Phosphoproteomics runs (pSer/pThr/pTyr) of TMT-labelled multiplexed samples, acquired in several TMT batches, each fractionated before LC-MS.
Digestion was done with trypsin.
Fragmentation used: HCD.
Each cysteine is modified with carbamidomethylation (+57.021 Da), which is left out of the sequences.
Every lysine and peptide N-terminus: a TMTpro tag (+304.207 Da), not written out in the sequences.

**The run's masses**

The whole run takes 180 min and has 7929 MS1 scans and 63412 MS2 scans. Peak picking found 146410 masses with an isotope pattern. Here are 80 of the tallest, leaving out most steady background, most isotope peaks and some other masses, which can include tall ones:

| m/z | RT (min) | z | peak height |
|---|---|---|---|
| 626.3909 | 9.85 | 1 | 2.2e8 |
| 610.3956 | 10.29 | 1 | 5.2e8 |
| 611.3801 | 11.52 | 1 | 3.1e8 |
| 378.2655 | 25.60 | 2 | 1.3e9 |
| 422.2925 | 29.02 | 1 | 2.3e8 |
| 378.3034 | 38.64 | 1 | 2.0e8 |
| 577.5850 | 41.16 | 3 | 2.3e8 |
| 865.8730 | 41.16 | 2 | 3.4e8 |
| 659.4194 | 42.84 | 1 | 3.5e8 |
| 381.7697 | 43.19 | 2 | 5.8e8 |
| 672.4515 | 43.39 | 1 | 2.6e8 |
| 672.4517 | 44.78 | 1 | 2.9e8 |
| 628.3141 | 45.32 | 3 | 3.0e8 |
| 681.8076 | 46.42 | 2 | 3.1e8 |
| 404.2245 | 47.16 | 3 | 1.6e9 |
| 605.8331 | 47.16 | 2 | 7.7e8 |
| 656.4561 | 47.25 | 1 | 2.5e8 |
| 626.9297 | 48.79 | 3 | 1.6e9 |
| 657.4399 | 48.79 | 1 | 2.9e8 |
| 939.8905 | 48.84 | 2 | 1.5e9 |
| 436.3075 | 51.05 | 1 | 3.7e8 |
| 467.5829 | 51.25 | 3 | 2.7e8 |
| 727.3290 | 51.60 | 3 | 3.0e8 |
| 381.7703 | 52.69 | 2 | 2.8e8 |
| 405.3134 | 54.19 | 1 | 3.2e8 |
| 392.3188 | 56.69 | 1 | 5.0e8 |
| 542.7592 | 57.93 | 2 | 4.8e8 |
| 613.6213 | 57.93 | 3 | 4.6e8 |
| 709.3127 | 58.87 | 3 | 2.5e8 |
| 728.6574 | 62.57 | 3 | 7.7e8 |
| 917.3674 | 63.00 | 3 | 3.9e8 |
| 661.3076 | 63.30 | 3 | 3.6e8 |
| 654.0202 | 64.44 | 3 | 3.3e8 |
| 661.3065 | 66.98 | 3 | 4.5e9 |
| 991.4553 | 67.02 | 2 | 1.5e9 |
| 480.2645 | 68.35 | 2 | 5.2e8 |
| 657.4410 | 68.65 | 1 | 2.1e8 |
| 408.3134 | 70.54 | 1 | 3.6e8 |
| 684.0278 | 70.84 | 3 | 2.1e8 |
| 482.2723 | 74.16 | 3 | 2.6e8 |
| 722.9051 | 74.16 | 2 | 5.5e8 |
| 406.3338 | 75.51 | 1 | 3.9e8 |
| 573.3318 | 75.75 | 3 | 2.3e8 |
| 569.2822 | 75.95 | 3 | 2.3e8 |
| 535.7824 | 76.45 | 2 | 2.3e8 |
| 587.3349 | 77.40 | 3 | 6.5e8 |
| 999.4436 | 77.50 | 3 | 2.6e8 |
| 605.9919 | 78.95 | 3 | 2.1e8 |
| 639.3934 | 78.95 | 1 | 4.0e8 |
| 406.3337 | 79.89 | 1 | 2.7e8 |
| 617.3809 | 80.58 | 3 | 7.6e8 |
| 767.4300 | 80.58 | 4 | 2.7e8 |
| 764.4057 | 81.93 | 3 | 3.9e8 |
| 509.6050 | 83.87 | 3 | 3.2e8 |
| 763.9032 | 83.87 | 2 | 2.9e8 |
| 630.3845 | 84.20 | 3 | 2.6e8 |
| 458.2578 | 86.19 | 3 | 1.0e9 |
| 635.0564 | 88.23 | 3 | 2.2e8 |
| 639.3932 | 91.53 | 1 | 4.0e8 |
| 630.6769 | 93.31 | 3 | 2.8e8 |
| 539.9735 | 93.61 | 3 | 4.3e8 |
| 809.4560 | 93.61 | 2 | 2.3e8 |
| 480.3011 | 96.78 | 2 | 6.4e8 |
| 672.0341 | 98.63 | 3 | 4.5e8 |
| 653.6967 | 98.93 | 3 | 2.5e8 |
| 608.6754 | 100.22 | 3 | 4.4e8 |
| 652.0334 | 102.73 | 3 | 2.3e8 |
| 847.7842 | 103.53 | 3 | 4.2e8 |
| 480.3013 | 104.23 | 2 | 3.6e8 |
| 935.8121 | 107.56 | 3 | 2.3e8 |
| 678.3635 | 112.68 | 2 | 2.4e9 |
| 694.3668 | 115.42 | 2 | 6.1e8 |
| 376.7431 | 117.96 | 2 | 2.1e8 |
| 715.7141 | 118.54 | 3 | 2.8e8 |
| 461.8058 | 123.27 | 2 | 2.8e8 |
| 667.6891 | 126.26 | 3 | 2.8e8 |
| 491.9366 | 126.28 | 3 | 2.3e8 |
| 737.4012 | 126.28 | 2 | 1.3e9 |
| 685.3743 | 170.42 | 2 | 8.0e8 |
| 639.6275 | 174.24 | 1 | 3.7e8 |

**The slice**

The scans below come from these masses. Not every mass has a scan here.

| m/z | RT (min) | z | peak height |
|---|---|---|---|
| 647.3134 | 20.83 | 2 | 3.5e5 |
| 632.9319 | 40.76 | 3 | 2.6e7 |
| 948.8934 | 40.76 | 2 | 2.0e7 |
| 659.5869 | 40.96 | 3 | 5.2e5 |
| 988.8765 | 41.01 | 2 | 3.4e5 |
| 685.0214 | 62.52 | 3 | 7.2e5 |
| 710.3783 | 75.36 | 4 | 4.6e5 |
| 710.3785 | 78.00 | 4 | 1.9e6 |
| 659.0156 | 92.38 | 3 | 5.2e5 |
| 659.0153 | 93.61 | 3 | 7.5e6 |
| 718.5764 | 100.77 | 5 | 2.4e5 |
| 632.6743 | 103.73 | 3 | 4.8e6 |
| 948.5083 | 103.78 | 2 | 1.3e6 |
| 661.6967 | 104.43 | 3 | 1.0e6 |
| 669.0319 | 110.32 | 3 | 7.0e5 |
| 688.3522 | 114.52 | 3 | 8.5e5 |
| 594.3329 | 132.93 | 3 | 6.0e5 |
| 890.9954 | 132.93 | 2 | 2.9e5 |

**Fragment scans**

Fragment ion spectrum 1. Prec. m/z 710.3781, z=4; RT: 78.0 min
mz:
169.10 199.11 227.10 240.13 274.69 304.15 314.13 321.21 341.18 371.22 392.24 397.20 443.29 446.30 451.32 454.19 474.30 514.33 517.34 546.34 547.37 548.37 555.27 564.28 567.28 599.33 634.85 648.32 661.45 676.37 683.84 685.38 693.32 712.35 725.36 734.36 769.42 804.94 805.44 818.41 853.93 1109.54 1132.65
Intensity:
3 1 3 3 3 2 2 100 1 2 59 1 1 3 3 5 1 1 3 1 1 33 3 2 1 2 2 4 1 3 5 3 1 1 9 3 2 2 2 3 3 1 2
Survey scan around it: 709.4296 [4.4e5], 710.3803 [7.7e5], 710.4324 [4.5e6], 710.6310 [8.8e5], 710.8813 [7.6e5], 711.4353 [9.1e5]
Plausible peptides:
1. RAASAAGAS[Phospho]PAATPAAPESGTIPK	likely, 80%
2. RAAS[Phospho]AAGASPAATPAAPESGTIPK	unlikely, 5%
Positional isomers that this scan does not fully resolve.
Ions assigned, taking the likeliest candidate: 240.13 int PAA, 274.69 y2(2+), 314.13 int PES, 341.18 int PAAT, 451.32 y1, 548.37 y2, 555.27 b9-18(2+), 564.28 b9(2+), 599.33 b11-98(2+), 634.85 b12-98(2+), 648.32 b11(2+), 661.45 y3, 683.84 b12(2+), 685.38 b13-98(2+), 725.36 b13-18(2+), 734.36 b13(2+), 769.42 b15-98(2+), 804.94 b16-98(2+), 805.44 b16-98(2+) iso1, 818.41 b15(2+), 853.93 b16(2+), 1109.54 b9-18, 1132.65 y8

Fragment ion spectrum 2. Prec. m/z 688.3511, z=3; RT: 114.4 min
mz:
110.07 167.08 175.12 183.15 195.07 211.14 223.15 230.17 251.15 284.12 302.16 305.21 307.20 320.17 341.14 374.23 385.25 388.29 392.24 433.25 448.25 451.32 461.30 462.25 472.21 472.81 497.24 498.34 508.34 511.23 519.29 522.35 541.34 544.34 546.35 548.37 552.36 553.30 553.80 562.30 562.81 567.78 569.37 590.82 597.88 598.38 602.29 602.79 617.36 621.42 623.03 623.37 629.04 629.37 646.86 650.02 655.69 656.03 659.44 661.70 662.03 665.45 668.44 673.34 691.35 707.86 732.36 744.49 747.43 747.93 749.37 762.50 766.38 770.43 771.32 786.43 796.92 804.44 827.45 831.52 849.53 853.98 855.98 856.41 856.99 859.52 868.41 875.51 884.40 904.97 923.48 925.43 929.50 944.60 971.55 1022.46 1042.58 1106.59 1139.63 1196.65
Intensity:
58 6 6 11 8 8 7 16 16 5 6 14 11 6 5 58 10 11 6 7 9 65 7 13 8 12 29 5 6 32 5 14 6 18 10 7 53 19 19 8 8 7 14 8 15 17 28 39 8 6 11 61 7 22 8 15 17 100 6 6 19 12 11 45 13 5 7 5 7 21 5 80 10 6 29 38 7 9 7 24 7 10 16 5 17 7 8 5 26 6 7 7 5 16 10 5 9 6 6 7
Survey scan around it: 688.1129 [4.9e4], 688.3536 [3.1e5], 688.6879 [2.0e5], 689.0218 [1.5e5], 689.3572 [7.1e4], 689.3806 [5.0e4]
Plausible peptides:
1. S[Phospho]PSDLHIS[Phospho]PLTK	confident, 98%
Ions assigned: 110.07 H immonium, 305.21 whole tag, 451.32 y1, 462.25 b6-98(2+), 472.21 b1, 472.81 y6-98(2+), 511.23 b6(2+), 541.34 y7-98(2+), 552.36 y2, 567.78 b7(2+), 597.88 y8-98(2+), 598.38 y8-98(2+) iso1, 602.29 b8-98(2+), 602.79 b8-98(2+) iso1, 646.86 y8(2+), 655.69 p-98(3+), 665.45 y3, 673.34 b4-98, 744.49 y4-18, 747.43 y11-98(2+), 762.50 y4, 771.32 b4, 786.43 b5-98, 831.52 y5-98, 856.41 a5, 884.40 b5, 923.48 b6-98, 929.50 y5, 944.60 y6-98, 1042.58 y6

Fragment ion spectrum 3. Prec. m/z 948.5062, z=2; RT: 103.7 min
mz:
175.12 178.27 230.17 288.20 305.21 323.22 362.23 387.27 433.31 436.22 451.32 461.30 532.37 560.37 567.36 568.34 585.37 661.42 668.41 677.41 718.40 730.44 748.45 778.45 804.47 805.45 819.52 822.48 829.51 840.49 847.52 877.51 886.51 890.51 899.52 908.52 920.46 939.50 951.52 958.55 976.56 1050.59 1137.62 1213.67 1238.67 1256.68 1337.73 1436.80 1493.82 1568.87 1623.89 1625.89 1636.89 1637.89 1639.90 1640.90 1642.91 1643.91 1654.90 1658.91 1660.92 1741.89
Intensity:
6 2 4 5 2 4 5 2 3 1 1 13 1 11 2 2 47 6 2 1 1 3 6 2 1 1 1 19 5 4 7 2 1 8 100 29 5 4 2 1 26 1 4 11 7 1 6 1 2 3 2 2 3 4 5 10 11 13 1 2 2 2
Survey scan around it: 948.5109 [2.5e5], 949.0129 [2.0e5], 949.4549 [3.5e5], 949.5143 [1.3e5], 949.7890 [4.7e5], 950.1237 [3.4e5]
Plausible peptides:
1. GVVTSVEPGT[Phospho]PTVLR	confident, 99%
Ions assigned: 175.12 y1, 288.20 y2, 305.21 whole tag, 362.23 b1, 387.27 y3, 433.31 a2, 461.30 b2, 532.37 a3, 560.37 b3, 567.36 y5-18, 568.34 y5-17, 585.37 y5, 661.42 b4, 668.41 y6-98, 730.44 b5-18, 748.45 b5, 819.52 a6, 822.48 y8-98, 829.51 b6-18, 847.52 b6, 899.52 p-98(2+), 920.46 y8, 939.50 p-18(2+), 951.52 y9-98, 958.55 b7-18, 976.56 b7, 1050.59 y10-98, 1137.62 y11-98, 1213.67 b10-98, 1238.67 y12-98, 1337.73 y13-98, 1436.80 y14-98

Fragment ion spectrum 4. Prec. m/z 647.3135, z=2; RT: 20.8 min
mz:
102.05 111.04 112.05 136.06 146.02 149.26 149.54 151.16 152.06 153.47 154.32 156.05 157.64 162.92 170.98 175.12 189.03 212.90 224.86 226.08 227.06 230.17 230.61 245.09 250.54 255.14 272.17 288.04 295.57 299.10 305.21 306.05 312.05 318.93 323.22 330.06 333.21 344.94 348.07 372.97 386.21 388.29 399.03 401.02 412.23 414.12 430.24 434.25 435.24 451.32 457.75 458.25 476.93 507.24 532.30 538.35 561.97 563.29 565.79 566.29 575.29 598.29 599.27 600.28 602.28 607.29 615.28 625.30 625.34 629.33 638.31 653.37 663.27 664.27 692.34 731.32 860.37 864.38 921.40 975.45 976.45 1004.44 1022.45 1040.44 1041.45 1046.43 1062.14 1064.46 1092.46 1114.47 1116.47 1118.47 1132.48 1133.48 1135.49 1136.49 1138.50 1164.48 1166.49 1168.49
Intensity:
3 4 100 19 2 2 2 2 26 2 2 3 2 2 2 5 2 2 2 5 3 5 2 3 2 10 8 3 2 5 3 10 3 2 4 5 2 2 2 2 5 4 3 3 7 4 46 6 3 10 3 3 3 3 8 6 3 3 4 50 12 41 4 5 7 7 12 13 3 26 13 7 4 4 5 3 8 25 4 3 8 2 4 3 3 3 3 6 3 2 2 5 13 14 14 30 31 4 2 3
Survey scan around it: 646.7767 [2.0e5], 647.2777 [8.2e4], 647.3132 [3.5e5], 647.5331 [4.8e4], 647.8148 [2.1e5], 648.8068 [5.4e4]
Plausible peptides:
1. ET[Phospho]LMYPR	unlikely, 25%
2. ETLMY[Phospho]PR	unlikely, 20%
Positional isomers that this scan does not fully resolve.
Ions assigned, taking the likeliest candidate: 102.05 E immonium, 175.12 y1, 255.14 y2-17, 272.17 y2, 305.21 whole tag, 434.25 b1, 435.24 y3, 615.28 b2, 638.31 p-18(2+), 860.37 y6, 1004.44 b5-18, 1022.45 b5

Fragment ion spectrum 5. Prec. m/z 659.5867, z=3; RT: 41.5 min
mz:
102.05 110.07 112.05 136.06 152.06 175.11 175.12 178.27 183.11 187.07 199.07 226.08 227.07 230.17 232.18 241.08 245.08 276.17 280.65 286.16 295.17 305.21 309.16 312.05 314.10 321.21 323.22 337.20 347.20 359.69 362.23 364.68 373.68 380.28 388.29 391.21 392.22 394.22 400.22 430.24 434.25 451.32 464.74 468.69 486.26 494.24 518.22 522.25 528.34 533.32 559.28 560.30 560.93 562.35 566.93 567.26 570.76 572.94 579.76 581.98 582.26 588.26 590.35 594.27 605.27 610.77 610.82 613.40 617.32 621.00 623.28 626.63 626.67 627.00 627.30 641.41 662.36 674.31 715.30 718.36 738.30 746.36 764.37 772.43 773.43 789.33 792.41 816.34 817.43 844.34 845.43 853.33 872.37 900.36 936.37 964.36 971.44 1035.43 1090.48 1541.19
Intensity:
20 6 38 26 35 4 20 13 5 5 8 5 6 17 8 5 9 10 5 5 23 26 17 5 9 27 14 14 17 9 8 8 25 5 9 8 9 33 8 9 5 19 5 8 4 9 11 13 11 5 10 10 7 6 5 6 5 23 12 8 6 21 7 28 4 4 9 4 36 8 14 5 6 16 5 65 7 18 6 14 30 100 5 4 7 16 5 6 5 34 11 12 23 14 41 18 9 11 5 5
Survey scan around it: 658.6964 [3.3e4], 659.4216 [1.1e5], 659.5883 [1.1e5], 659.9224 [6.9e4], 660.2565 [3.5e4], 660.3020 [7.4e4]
Plausible peptides:
1. GES[Phospho]GEVT[Phospho]DDEM[Oxidation]ATR	probable, 95%
Ions assigned: 102.05 E immonium, 175.12 y1, 276.17 y2, 305.21 whole tag, 347.20 y3, 362.23 b1, 430.24 y4-64, 468.69 y8-98(2+), 494.24 y4, 518.22 y9-98(2+), 559.28 y5-64, 560.30 b3-98, 605.27 y5-18, 617.32 b4-98, 623.28 y5, 674.31 y6-64, 715.30 b4, 738.30 y6, 746.36 b5-98, 789.33 y7-64, 816.34 a5, 844.34 b5, 845.43 b6-98, 853.33 y7, 936.37 y8-98, 1035.43 y9-98

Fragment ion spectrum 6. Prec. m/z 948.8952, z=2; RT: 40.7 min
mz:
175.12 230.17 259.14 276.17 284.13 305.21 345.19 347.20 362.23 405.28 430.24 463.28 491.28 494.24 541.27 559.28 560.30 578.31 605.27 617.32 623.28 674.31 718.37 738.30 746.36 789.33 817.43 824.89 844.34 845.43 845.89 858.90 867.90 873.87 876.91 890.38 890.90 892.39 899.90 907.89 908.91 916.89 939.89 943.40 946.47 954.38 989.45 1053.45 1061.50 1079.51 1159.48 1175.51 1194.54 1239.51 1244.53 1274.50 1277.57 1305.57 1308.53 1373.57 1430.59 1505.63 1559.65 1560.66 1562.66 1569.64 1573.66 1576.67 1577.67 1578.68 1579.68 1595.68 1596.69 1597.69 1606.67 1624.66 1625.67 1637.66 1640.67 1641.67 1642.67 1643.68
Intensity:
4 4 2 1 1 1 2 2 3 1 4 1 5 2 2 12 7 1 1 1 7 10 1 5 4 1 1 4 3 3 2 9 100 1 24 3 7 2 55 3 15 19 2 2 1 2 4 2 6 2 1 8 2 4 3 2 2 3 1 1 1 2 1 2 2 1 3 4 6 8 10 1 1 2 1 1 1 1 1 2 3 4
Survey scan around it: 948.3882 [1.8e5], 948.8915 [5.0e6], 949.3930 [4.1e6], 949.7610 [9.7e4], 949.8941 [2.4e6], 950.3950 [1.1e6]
Compared with scan 5, this peptide measures about 79.96 Da lighter. Recurring here: scan 5's b1, b5, y1, y2, y3, y4, y5 and y6.
Plausible peptides:
1. GES[Phospho]GEVTDDEM[Oxidation]ATR	confident, 99%
Ions assigned: 175.12 y1, 259.14 y2-17, 276.17 y2, 305.21 whole tag, 347.20 y3, 362.23 b1, 430.24 y4-64, 463.28 a2, 491.28 b2, 494.24 y4, 559.28 y5-64, 560.30 b3-98, 605.27 y5-18, 617.32 b4-98, 623.28 y5, 674.31 y6-64, 738.30 y6, 746.36 b5-98, 789.33 y7-64, 844.34 b5, 845.43 b6-98, 890.38 y8-64, 899.90 p-98(2+), 916.89 p-64(2+), 939.89 p-18(2+), 943.40 b6, 946.47 b7-98, 954.38 y8, 989.45 y9-64, 1053.45 y9, 1061.50 b8-98, 1159.48 b8, 1175.51 y11-64, 1239.51 y11, 1274.50 b9, 1305.57 b10-98, 1308.53 y12-98

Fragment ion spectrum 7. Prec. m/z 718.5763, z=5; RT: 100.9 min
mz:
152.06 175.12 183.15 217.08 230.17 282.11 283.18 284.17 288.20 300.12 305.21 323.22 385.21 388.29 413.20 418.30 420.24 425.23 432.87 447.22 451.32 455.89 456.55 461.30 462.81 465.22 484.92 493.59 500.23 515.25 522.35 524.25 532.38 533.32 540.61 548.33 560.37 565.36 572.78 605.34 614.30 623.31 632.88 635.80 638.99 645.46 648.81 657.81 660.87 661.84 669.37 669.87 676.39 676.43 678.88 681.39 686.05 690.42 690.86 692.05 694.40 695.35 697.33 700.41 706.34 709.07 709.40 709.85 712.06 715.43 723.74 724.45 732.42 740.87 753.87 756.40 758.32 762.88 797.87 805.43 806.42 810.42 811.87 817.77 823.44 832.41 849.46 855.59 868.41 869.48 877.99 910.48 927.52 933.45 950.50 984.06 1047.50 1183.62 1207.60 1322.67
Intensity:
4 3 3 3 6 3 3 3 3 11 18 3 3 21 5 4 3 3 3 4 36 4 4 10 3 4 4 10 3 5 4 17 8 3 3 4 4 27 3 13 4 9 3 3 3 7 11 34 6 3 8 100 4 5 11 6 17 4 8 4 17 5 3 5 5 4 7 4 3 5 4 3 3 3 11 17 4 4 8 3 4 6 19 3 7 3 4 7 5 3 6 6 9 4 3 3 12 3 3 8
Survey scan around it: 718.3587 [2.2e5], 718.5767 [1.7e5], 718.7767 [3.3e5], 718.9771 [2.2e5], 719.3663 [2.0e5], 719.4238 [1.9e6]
Plausible peptides:
1. TSSDHTNPTS[Phospho]PLLVKPSDLSEENK	likely, 65%
2. TSSDHTNPT[Phospho]SPLLVKPSDLSEENK	unlikely, 30%
Positional isomers that this scan does not fully resolve.
Ions assigned, taking the likeliest candidate: 282.11 int PSD-18, 283.18 y2(2+), 300.12 int PSD, 305.21 whole tag, 413.20 int PSDL, 451.32 y1, 500.23 int PSDLS, 515.25 b7-18(2+), 524.25 b7(2+), 548.33 y2-17, 565.36 y2, 572.78 b8(2+), 614.30 b9-18(2+), 645.46 int LVK, 657.81 b10-98(2+), 661.84 y9(2+), 676.39 y3-18, 694.40 y3, 695.35 b4, 706.34 b11-98(2+), 732.42 int KPSD, 756.40 b15(3+), 762.88 b12-98(2+), 805.43 y4-18, 806.42 y4-17, 811.87 b12(2+), 823.44 y4, 832.41 b5, 855.59 int PLLVK, 868.41 b13(2+), 869.48 y10-17(2+), 877.99 y10(2+), 910.48 y5, 927.52 y11(2+), 933.45 b6, 984.06 y12(2+), 1047.50 b7, 1207.60 y8-18, 1322.67 y9

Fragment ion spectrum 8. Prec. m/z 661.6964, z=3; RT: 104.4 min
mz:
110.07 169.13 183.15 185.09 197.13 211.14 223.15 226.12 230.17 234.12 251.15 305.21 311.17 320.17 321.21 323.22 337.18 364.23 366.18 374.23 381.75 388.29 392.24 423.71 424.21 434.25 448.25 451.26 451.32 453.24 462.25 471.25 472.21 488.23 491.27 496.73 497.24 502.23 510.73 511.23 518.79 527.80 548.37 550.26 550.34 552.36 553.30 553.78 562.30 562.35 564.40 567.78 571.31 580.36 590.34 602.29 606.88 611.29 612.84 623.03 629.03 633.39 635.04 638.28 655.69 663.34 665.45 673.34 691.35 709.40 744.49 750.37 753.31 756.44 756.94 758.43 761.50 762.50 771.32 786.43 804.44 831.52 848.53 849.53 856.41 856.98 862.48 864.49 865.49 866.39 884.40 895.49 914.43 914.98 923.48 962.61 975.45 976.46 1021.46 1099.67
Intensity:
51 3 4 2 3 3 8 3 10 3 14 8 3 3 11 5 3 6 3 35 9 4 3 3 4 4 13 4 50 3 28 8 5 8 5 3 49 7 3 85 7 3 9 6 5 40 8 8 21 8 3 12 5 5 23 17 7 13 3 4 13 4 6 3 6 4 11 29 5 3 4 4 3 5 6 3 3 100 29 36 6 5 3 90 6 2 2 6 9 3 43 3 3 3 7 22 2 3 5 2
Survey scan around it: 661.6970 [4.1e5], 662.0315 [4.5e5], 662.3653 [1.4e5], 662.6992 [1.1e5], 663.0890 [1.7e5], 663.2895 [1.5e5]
Against scan 2, the neutral mass is about 79.96 Da lighter. Recurring here: scan 2's b4, b5, b6(2+), b7(2+), y1, y2, y3 and y4. Moved by the same mass, divided by the ion's charge: that scan's y5 to 849.53, y6 to 962.61, y8(2+) to 606.88.
Plausible peptides:
1. S[Phospho]PSDLHISPLTK	confident, 99%
Ions assigned: 110.07 H immonium, 183.15 int PL-28, 185.09 int PS, 211.14 int PL, 223.15 int LH-28, 251.15 int LH, 305.21 whole tag, 364.23 int LHI, 366.18 int DLH, 381.75 y4(2+), 451.26 int LHIS, 451.32 y1, 462.25 b6-98(2+), 472.21 b1, 502.23 b6-18(2+), 511.23 b6(2+), 518.79 b7-98(2+), 550.26 int PSDLH, 550.34 y7(2+), 552.36 y2, 562.30 b8-98(2+), 567.78 b7(2+), 602.29 b8-18(2+), 606.88 y8(2+), 611.29 b8(2+), 629.03 p-98(3+), 638.28 b3-18, 655.69 p-18(3+), 663.34 int PSDLHI, 665.45 y3, 673.34 b4-98, 744.49 y4-18, 753.31 b4-18, 756.44 y11(2+), 756.94 y11(2+) iso1, 762.50 y4, 771.32 b4, 786.43 b5-98, 831.52 y5-18, 849.53 y5, 856.41 a5, 866.39 b5-18, 884.40 b5, 923.48 b6-98, 962.61 y6, 1021.46 b6, 1099.67 y7

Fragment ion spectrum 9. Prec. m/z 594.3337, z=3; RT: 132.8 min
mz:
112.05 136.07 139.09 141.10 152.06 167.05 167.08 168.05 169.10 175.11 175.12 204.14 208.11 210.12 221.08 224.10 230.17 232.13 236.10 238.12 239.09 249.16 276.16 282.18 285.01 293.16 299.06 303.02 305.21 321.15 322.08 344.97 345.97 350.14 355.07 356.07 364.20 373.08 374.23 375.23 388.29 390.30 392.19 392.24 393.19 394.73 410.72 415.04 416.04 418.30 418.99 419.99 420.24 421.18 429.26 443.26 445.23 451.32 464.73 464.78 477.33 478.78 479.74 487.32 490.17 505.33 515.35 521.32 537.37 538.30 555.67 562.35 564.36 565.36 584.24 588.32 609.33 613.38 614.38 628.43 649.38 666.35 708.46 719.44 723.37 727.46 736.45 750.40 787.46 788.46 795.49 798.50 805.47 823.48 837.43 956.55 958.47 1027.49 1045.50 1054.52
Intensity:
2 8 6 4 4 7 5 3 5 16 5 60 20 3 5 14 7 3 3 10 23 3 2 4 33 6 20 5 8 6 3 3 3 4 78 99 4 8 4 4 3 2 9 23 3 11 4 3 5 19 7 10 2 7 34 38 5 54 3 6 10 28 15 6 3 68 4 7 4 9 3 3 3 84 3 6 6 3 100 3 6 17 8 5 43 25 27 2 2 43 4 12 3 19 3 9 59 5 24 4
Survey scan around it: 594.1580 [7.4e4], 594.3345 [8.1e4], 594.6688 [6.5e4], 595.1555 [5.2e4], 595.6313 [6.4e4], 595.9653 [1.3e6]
Plausible peptides:
1. LFPGS[Phospho]PAIYK	confident, 99%
Ions assigned: 136.07 Y immonium, 282.18 int PAI, 305.21 whole tag, 322.08 int PGS[Phospho], 390.30 a1, 418.30 b1, 451.32 y1, 490.17 int PGS[Phospho]PA, 537.37 a2, 565.36 b2, 614.38 y2, 719.44 b4, 727.46 y3, 788.46 b5-98, 798.50 y4, 956.55 b7-98, 1054.52 b7

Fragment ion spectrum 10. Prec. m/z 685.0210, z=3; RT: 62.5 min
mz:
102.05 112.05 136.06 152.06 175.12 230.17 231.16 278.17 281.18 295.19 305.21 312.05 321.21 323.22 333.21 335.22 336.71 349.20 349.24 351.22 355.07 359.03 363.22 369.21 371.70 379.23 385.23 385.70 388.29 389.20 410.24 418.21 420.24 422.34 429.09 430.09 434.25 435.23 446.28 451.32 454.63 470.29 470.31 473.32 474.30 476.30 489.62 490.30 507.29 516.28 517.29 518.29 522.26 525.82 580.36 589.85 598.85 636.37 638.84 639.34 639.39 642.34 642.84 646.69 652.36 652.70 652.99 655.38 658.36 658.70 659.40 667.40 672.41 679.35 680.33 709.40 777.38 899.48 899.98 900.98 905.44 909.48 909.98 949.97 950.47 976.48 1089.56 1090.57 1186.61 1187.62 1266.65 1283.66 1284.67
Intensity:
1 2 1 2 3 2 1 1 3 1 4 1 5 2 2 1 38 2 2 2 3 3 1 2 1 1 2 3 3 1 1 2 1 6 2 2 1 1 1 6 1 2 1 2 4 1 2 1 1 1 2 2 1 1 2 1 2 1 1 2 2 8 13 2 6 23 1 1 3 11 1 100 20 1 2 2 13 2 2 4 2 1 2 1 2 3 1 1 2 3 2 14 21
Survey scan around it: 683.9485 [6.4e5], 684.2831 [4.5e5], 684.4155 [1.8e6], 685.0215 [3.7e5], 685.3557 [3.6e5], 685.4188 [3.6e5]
Plausible peptides:
1. RQT[Phospho]PPLAQPSASPYR	confident, 99%
Ions assigned: 175.12 y1, 231.16 b1(2+), 295.19 b2(2+), 305.21 whole tag, 336.71 b3-98(2+), 379.23 int PPLA, 385.23 b4-98(2+), 385.70 b3(2+), 389.20 y7(2+), 410.24 int PLAQ, 418.21 y3-17, 435.23 y3, 490.30 b6-98(2+), 507.29 int PPLAQ, 522.26 y4, 525.82 b7-98(2+), 589.85 b8-98(2+), 638.84 b8(2+), 639.34 b8(2+) iso1, 642.34 y12(2+), 652.36 p-98(3+), 672.41 b3-98, 679.35 p-17(3+), 680.33 y6, 777.38 y7, 905.44 y8, 976.48 y9, 1089.56 y10, 1090.57 y10 iso1, 1186.61 y11, 1187.62 y11 iso1, 1266.65 y12-17, 1283.66 y12, 1284.67 y12 iso1

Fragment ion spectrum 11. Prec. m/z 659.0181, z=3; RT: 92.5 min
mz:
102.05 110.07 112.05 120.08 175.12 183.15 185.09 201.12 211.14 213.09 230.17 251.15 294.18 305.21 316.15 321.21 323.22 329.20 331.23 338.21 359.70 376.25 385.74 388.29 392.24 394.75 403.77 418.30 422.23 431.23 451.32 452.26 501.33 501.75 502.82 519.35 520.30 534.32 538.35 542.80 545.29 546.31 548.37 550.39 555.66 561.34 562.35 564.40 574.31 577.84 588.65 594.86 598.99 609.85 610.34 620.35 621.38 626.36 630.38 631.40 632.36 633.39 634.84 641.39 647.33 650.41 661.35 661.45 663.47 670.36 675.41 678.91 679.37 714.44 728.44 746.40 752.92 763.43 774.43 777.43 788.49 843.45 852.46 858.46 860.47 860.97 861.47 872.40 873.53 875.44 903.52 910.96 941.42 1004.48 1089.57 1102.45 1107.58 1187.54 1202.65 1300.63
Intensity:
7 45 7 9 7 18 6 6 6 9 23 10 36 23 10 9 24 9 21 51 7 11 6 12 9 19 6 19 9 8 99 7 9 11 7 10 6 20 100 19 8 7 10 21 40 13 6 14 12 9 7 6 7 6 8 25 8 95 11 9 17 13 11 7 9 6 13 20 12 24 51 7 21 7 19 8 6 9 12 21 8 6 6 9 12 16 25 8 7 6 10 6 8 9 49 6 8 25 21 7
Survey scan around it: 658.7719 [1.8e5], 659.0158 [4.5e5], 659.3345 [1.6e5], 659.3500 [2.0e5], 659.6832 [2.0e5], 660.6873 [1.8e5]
Plausible peptides:
1. AES[Phospho]SLSLDIHSK	likely, 75%
2. AESS[Phospho]LSLDIHSK	unlikely, 20%
Positional isomers that this scan does not fully resolve.
Ions assigned, taking the likeliest candidate: 102.05 E immonium, 110.07 H immonium, 201.12 int SL, 251.15 int IH, 305.21 whole tag, 316.15 int SLD, 329.20 y3-18(2+), 338.21 y3(2+), 376.25 b1, 385.74 y4-18(2+), 394.75 y4(2+), 451.32 y1, 452.26 y5(2+), 538.35 y2, 574.31 b3-98, 626.36 p-98(3+), 661.35 b4-98, 670.36 b10-98(2+), 675.41 y3, 774.43 b5-98, 788.49 y4, 861.47 b6-98, 872.40 b5, 903.52 y5, 941.42 b6-18, 1089.57 b8-98, 1187.54 b8, 1202.65 b9-98, 1300.63 b9

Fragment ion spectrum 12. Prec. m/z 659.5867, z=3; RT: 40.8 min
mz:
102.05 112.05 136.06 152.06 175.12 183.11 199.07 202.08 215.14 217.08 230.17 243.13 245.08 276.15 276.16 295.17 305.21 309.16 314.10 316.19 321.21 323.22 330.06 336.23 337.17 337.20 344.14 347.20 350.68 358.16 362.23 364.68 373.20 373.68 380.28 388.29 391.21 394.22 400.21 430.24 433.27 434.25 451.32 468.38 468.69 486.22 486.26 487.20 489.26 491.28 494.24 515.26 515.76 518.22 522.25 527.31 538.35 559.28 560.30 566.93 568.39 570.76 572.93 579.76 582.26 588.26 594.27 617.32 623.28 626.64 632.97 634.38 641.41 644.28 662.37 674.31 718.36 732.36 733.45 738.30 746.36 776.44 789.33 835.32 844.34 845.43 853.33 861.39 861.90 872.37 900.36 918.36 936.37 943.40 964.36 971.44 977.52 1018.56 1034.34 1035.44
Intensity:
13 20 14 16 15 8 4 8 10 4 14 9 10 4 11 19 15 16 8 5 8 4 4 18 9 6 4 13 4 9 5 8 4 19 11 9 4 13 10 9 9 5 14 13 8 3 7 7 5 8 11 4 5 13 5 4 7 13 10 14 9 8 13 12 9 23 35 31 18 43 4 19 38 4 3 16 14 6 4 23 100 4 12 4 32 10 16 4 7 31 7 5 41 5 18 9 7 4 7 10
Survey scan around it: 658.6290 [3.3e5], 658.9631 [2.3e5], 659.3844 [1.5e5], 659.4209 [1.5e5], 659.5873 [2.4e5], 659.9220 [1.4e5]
The same precursor as scan 5. Recurring here: scan 5's b5, y1, y2, y3, y4, y5, y6 and y7.
Plausible peptides:
1. GES[Phospho]GEVT[Phospho]DDEM[Oxidation]ATR	confident, 98%
Ions assigned: 102.05 E immonium, 175.12 y1, 276.16 y2, 305.21 whole tag, 347.20 y3, 362.23 b1, 430.24 y4-64, 468.69 y8-98(2+), 491.28 b2, 494.24 y4, 518.22 y9-98(2+), 559.28 y5-64, 560.30 b3-98, 617.32 b4-98, 623.28 y5, 674.31 y6-64, 738.30 y6, 746.36 b5-98, 789.33 y7-64, 835.32 y7-18, 844.34 b5, 845.43 b6-98, 853.33 y7, 936.37 y8-98, 943.40 b6, 1034.34 y8, 1035.44 y9-98

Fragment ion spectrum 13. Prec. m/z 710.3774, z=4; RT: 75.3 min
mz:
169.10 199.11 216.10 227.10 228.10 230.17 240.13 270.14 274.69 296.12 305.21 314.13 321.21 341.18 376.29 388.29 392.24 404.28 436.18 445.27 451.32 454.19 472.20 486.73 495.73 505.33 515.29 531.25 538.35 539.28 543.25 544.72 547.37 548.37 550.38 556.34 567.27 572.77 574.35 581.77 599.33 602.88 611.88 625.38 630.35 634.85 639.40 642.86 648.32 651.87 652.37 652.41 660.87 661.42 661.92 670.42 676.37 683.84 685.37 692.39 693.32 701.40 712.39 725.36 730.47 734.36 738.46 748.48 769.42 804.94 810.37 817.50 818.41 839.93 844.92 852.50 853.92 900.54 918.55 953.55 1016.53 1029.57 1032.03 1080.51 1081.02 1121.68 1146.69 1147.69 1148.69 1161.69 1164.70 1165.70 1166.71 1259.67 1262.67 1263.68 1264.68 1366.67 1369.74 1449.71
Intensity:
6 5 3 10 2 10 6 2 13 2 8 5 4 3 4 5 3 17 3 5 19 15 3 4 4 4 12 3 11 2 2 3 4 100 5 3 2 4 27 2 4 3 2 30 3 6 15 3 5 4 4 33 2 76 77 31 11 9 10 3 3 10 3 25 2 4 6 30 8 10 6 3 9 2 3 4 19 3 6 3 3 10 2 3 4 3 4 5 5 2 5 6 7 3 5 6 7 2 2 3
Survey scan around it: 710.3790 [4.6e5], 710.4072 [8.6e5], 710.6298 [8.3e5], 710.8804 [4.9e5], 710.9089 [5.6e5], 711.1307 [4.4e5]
Plausible peptides:
1. RAASAAGAS[Phospho]PAATPAAPESGTIPK	probable, 85%
Ions assigned: 240.13 int PAA, 270.14 int ATP, 274.69 y2(2+), 296.12 int PES-18, 305.21 whole tag, 314.13 int PES, 341.18 int PAAT, 445.27 y6-17(2+), 451.32 y1, 472.20 int PESGT, 515.29 b9-98(2+), 548.37 y2, 599.33 b11-98(2+), 634.85 b12-98(2+), 648.32 b11(2+), 683.84 b12(2+), 685.37 b13-98(2+), 725.36 b13-18(2+), 734.36 b13(2+), 769.42 b15-98(2+), 804.94 b16-98(2+), 818.41 b15(2+), 844.92 b16-18(2+), 853.92 b16(2+), 1029.57 b9-98, 1080.51 b21-18(2+), 1081.02 b21-17(2+), 1366.67 b12, 1369.74 b13-98, 1449.71 b13-18

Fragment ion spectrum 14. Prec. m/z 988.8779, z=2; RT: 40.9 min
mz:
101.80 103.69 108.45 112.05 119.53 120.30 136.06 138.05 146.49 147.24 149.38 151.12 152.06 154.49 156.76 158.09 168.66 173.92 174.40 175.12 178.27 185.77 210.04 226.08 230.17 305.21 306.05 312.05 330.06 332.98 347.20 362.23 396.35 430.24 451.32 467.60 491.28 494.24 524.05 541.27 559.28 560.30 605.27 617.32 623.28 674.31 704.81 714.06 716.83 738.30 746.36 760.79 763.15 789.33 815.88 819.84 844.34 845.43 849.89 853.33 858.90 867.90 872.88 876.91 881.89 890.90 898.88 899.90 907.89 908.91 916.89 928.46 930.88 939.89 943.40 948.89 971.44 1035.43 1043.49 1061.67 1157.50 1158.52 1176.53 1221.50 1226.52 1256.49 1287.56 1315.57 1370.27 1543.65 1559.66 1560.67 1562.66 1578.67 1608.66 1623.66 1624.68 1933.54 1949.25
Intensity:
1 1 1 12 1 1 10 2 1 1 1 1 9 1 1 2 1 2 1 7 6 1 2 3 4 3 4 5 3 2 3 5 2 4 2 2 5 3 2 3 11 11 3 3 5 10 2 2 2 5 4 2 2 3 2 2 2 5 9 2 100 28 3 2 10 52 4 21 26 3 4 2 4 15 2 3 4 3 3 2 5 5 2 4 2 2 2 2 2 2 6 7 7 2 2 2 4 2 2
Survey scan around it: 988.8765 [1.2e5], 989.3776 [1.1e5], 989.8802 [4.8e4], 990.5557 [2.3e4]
The same neutral mass as scan 5, at another charge. The peaks in common include scan 5's b1, b5, y1, y3, y4, y5, y6 and y7.
Plausible peptides:
1. GES[Phospho]GEVT[Phospho]DDEM[Oxidation]ATR	confident, 99%
Ions assigned: 158.09 y1-17, 175.12 y1, 305.21 whole tag, 347.20 y3, 362.23 b1, 430.24 y4-64, 491.28 b2, 494.24 y4, 559.28 y5-64, 560.30 b3-98, 605.27 y5-18, 617.32 b4-98, 623.28 y5, 674.31 y6-64, 738.30 y6, 746.36 b5-98, 789.33 y7-64, 844.34 b5, 845.43 b6-98, 853.33 y7, 939.89 p-98(2+), 943.40 b6, 1035.43 y9-98, 1221.50 y11-98, 1256.49 b9-98

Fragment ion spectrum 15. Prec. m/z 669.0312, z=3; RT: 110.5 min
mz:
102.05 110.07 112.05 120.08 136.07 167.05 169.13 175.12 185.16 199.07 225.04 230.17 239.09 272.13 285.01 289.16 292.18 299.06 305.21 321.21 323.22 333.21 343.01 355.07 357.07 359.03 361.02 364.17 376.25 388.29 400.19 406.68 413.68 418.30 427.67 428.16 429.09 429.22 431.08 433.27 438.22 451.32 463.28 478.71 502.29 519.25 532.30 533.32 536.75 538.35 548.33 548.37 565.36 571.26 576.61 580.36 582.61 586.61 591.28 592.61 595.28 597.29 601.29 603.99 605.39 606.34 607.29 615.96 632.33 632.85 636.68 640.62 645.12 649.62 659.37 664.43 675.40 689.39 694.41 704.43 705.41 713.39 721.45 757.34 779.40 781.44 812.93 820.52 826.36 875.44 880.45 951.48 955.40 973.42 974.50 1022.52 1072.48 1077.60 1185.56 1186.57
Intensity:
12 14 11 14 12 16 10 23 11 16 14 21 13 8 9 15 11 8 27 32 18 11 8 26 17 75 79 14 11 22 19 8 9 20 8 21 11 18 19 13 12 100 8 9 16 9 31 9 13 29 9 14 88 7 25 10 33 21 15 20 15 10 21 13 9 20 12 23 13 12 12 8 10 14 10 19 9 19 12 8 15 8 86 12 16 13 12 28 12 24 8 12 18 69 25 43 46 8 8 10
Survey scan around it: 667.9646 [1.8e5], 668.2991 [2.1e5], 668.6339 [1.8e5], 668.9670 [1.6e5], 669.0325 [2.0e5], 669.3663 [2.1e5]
Plausible peptides:
1. IDS[Phospho]GSEVIVGVNK	confident, 98%
Ions assigned: 102.05 E immonium, 305.21 whole tag, 418.30 b1, 451.32 y1, 533.32 b2, 548.33 y2-17, 565.36 y2, 659.37 b4-98, 664.43 y3, 704.43 y4-17, 721.45 y4, 757.34 b4, 820.52 y5, 826.36 b5-18, 875.44 b6-98, 955.40 b6-18, 973.42 b6, 974.50 b7-98, 1072.48 b7, 1185.56 b8, 1186.57 b8 iso1

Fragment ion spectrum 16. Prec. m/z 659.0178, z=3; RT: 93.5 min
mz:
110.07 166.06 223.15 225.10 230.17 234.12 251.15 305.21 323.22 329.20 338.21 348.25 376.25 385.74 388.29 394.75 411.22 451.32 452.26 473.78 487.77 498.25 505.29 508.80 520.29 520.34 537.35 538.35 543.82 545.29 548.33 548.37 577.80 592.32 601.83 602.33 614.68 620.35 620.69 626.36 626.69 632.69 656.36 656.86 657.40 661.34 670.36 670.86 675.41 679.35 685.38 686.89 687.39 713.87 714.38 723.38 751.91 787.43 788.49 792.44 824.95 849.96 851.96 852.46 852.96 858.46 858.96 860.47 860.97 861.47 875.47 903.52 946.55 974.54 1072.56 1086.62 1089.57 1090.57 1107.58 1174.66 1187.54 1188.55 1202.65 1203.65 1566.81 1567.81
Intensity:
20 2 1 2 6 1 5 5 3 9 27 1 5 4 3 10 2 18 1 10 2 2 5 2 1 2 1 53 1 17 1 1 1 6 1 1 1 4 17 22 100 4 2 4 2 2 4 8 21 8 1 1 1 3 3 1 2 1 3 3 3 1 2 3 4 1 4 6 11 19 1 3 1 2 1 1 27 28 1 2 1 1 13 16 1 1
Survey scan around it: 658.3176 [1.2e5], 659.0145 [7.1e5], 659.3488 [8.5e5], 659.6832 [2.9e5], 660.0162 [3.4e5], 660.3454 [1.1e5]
Plausible peptides:
1. AESSLS[Phospho]LDIHSK	confident, 99%
Ions assigned: 110.07 H immonium, 223.15 int IH-28, 225.10 int HS, 251.15 int IH, 305.21 whole tag, 329.20 y3-18(2+), 338.21 y3(2+), 348.25 a1, 376.25 b1, 385.74 y4-18(2+), 394.75 y4(2+), 451.32 y1, 452.26 y5(2+), 505.29 b2, 508.80 y6(2+), 520.34 y2-18, 538.35 y2, 592.32 b3, 626.36 p-98(3+), 657.40 y3-18, 661.34 b4-18, 670.36 b10-98(2+), 675.41 y3, 679.35 b4, 686.89 y10-98(2+), 687.39 y10-98(2+) iso1, 713.87 b11-98(2+), 714.38 b11-98(2+) iso1, 788.49 y4, 792.44 b5, 861.47 b6-98, 903.52 y5, 974.54 b7-98, 1089.57 b8-98, 1090.57 b8-98 iso1, 1187.54 b8, 1188.55 b8 iso1, 1202.65 b9-98, 1203.65 b9-98 iso1

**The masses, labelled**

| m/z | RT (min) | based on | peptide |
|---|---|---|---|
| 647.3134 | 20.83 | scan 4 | ET[Phospho]LMYPR (only a guess) |
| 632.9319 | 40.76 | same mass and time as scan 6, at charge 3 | GES[Phospho]GEVTDDEM[Oxidation]ATR |
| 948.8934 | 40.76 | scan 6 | GES[Phospho]GEVTDDEM[Oxidation]ATR |
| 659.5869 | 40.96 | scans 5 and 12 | GES[Phospho]GEVT[Phospho]DDEM[Oxidation]ATR |
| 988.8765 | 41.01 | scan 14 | GES[Phospho]GEVT[Phospho]DDEM[Oxidation]ATR |
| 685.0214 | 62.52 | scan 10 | RQT[Phospho]PPLAQPSASPYR |
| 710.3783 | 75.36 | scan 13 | RAASAAGAS[Phospho]PAATPAAPESGTIPK |
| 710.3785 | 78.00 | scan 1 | RAASAAGAS[Phospho]PAATPAAPESGTIPK (site uncertain) |
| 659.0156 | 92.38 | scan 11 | AES[Phospho]SLSLDIHSK (site uncertain) |
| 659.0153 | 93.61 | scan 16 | AESSLS[Phospho]LDIHSK |
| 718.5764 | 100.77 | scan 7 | TSSDHTNPTS[Phospho]PLLVKPSDLSEENK (site uncertain) |
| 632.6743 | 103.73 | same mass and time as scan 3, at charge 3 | GVVTSVEPGT[Phospho]PTVLR |
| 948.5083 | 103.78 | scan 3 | GVVTSVEPGT[Phospho]PTVLR |
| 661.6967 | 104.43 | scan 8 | S[Phospho]PSDLHISPLTK |
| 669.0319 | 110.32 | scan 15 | IDS[Phospho]GSEVIVGVNK |
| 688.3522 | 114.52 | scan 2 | S[Phospho]PSDLHIS[Phospho]PLTK |
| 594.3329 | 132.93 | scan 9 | LFPGS[Phospho]PAIYK |
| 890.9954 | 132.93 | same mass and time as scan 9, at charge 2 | LFPGS[Phospho]PAIYK |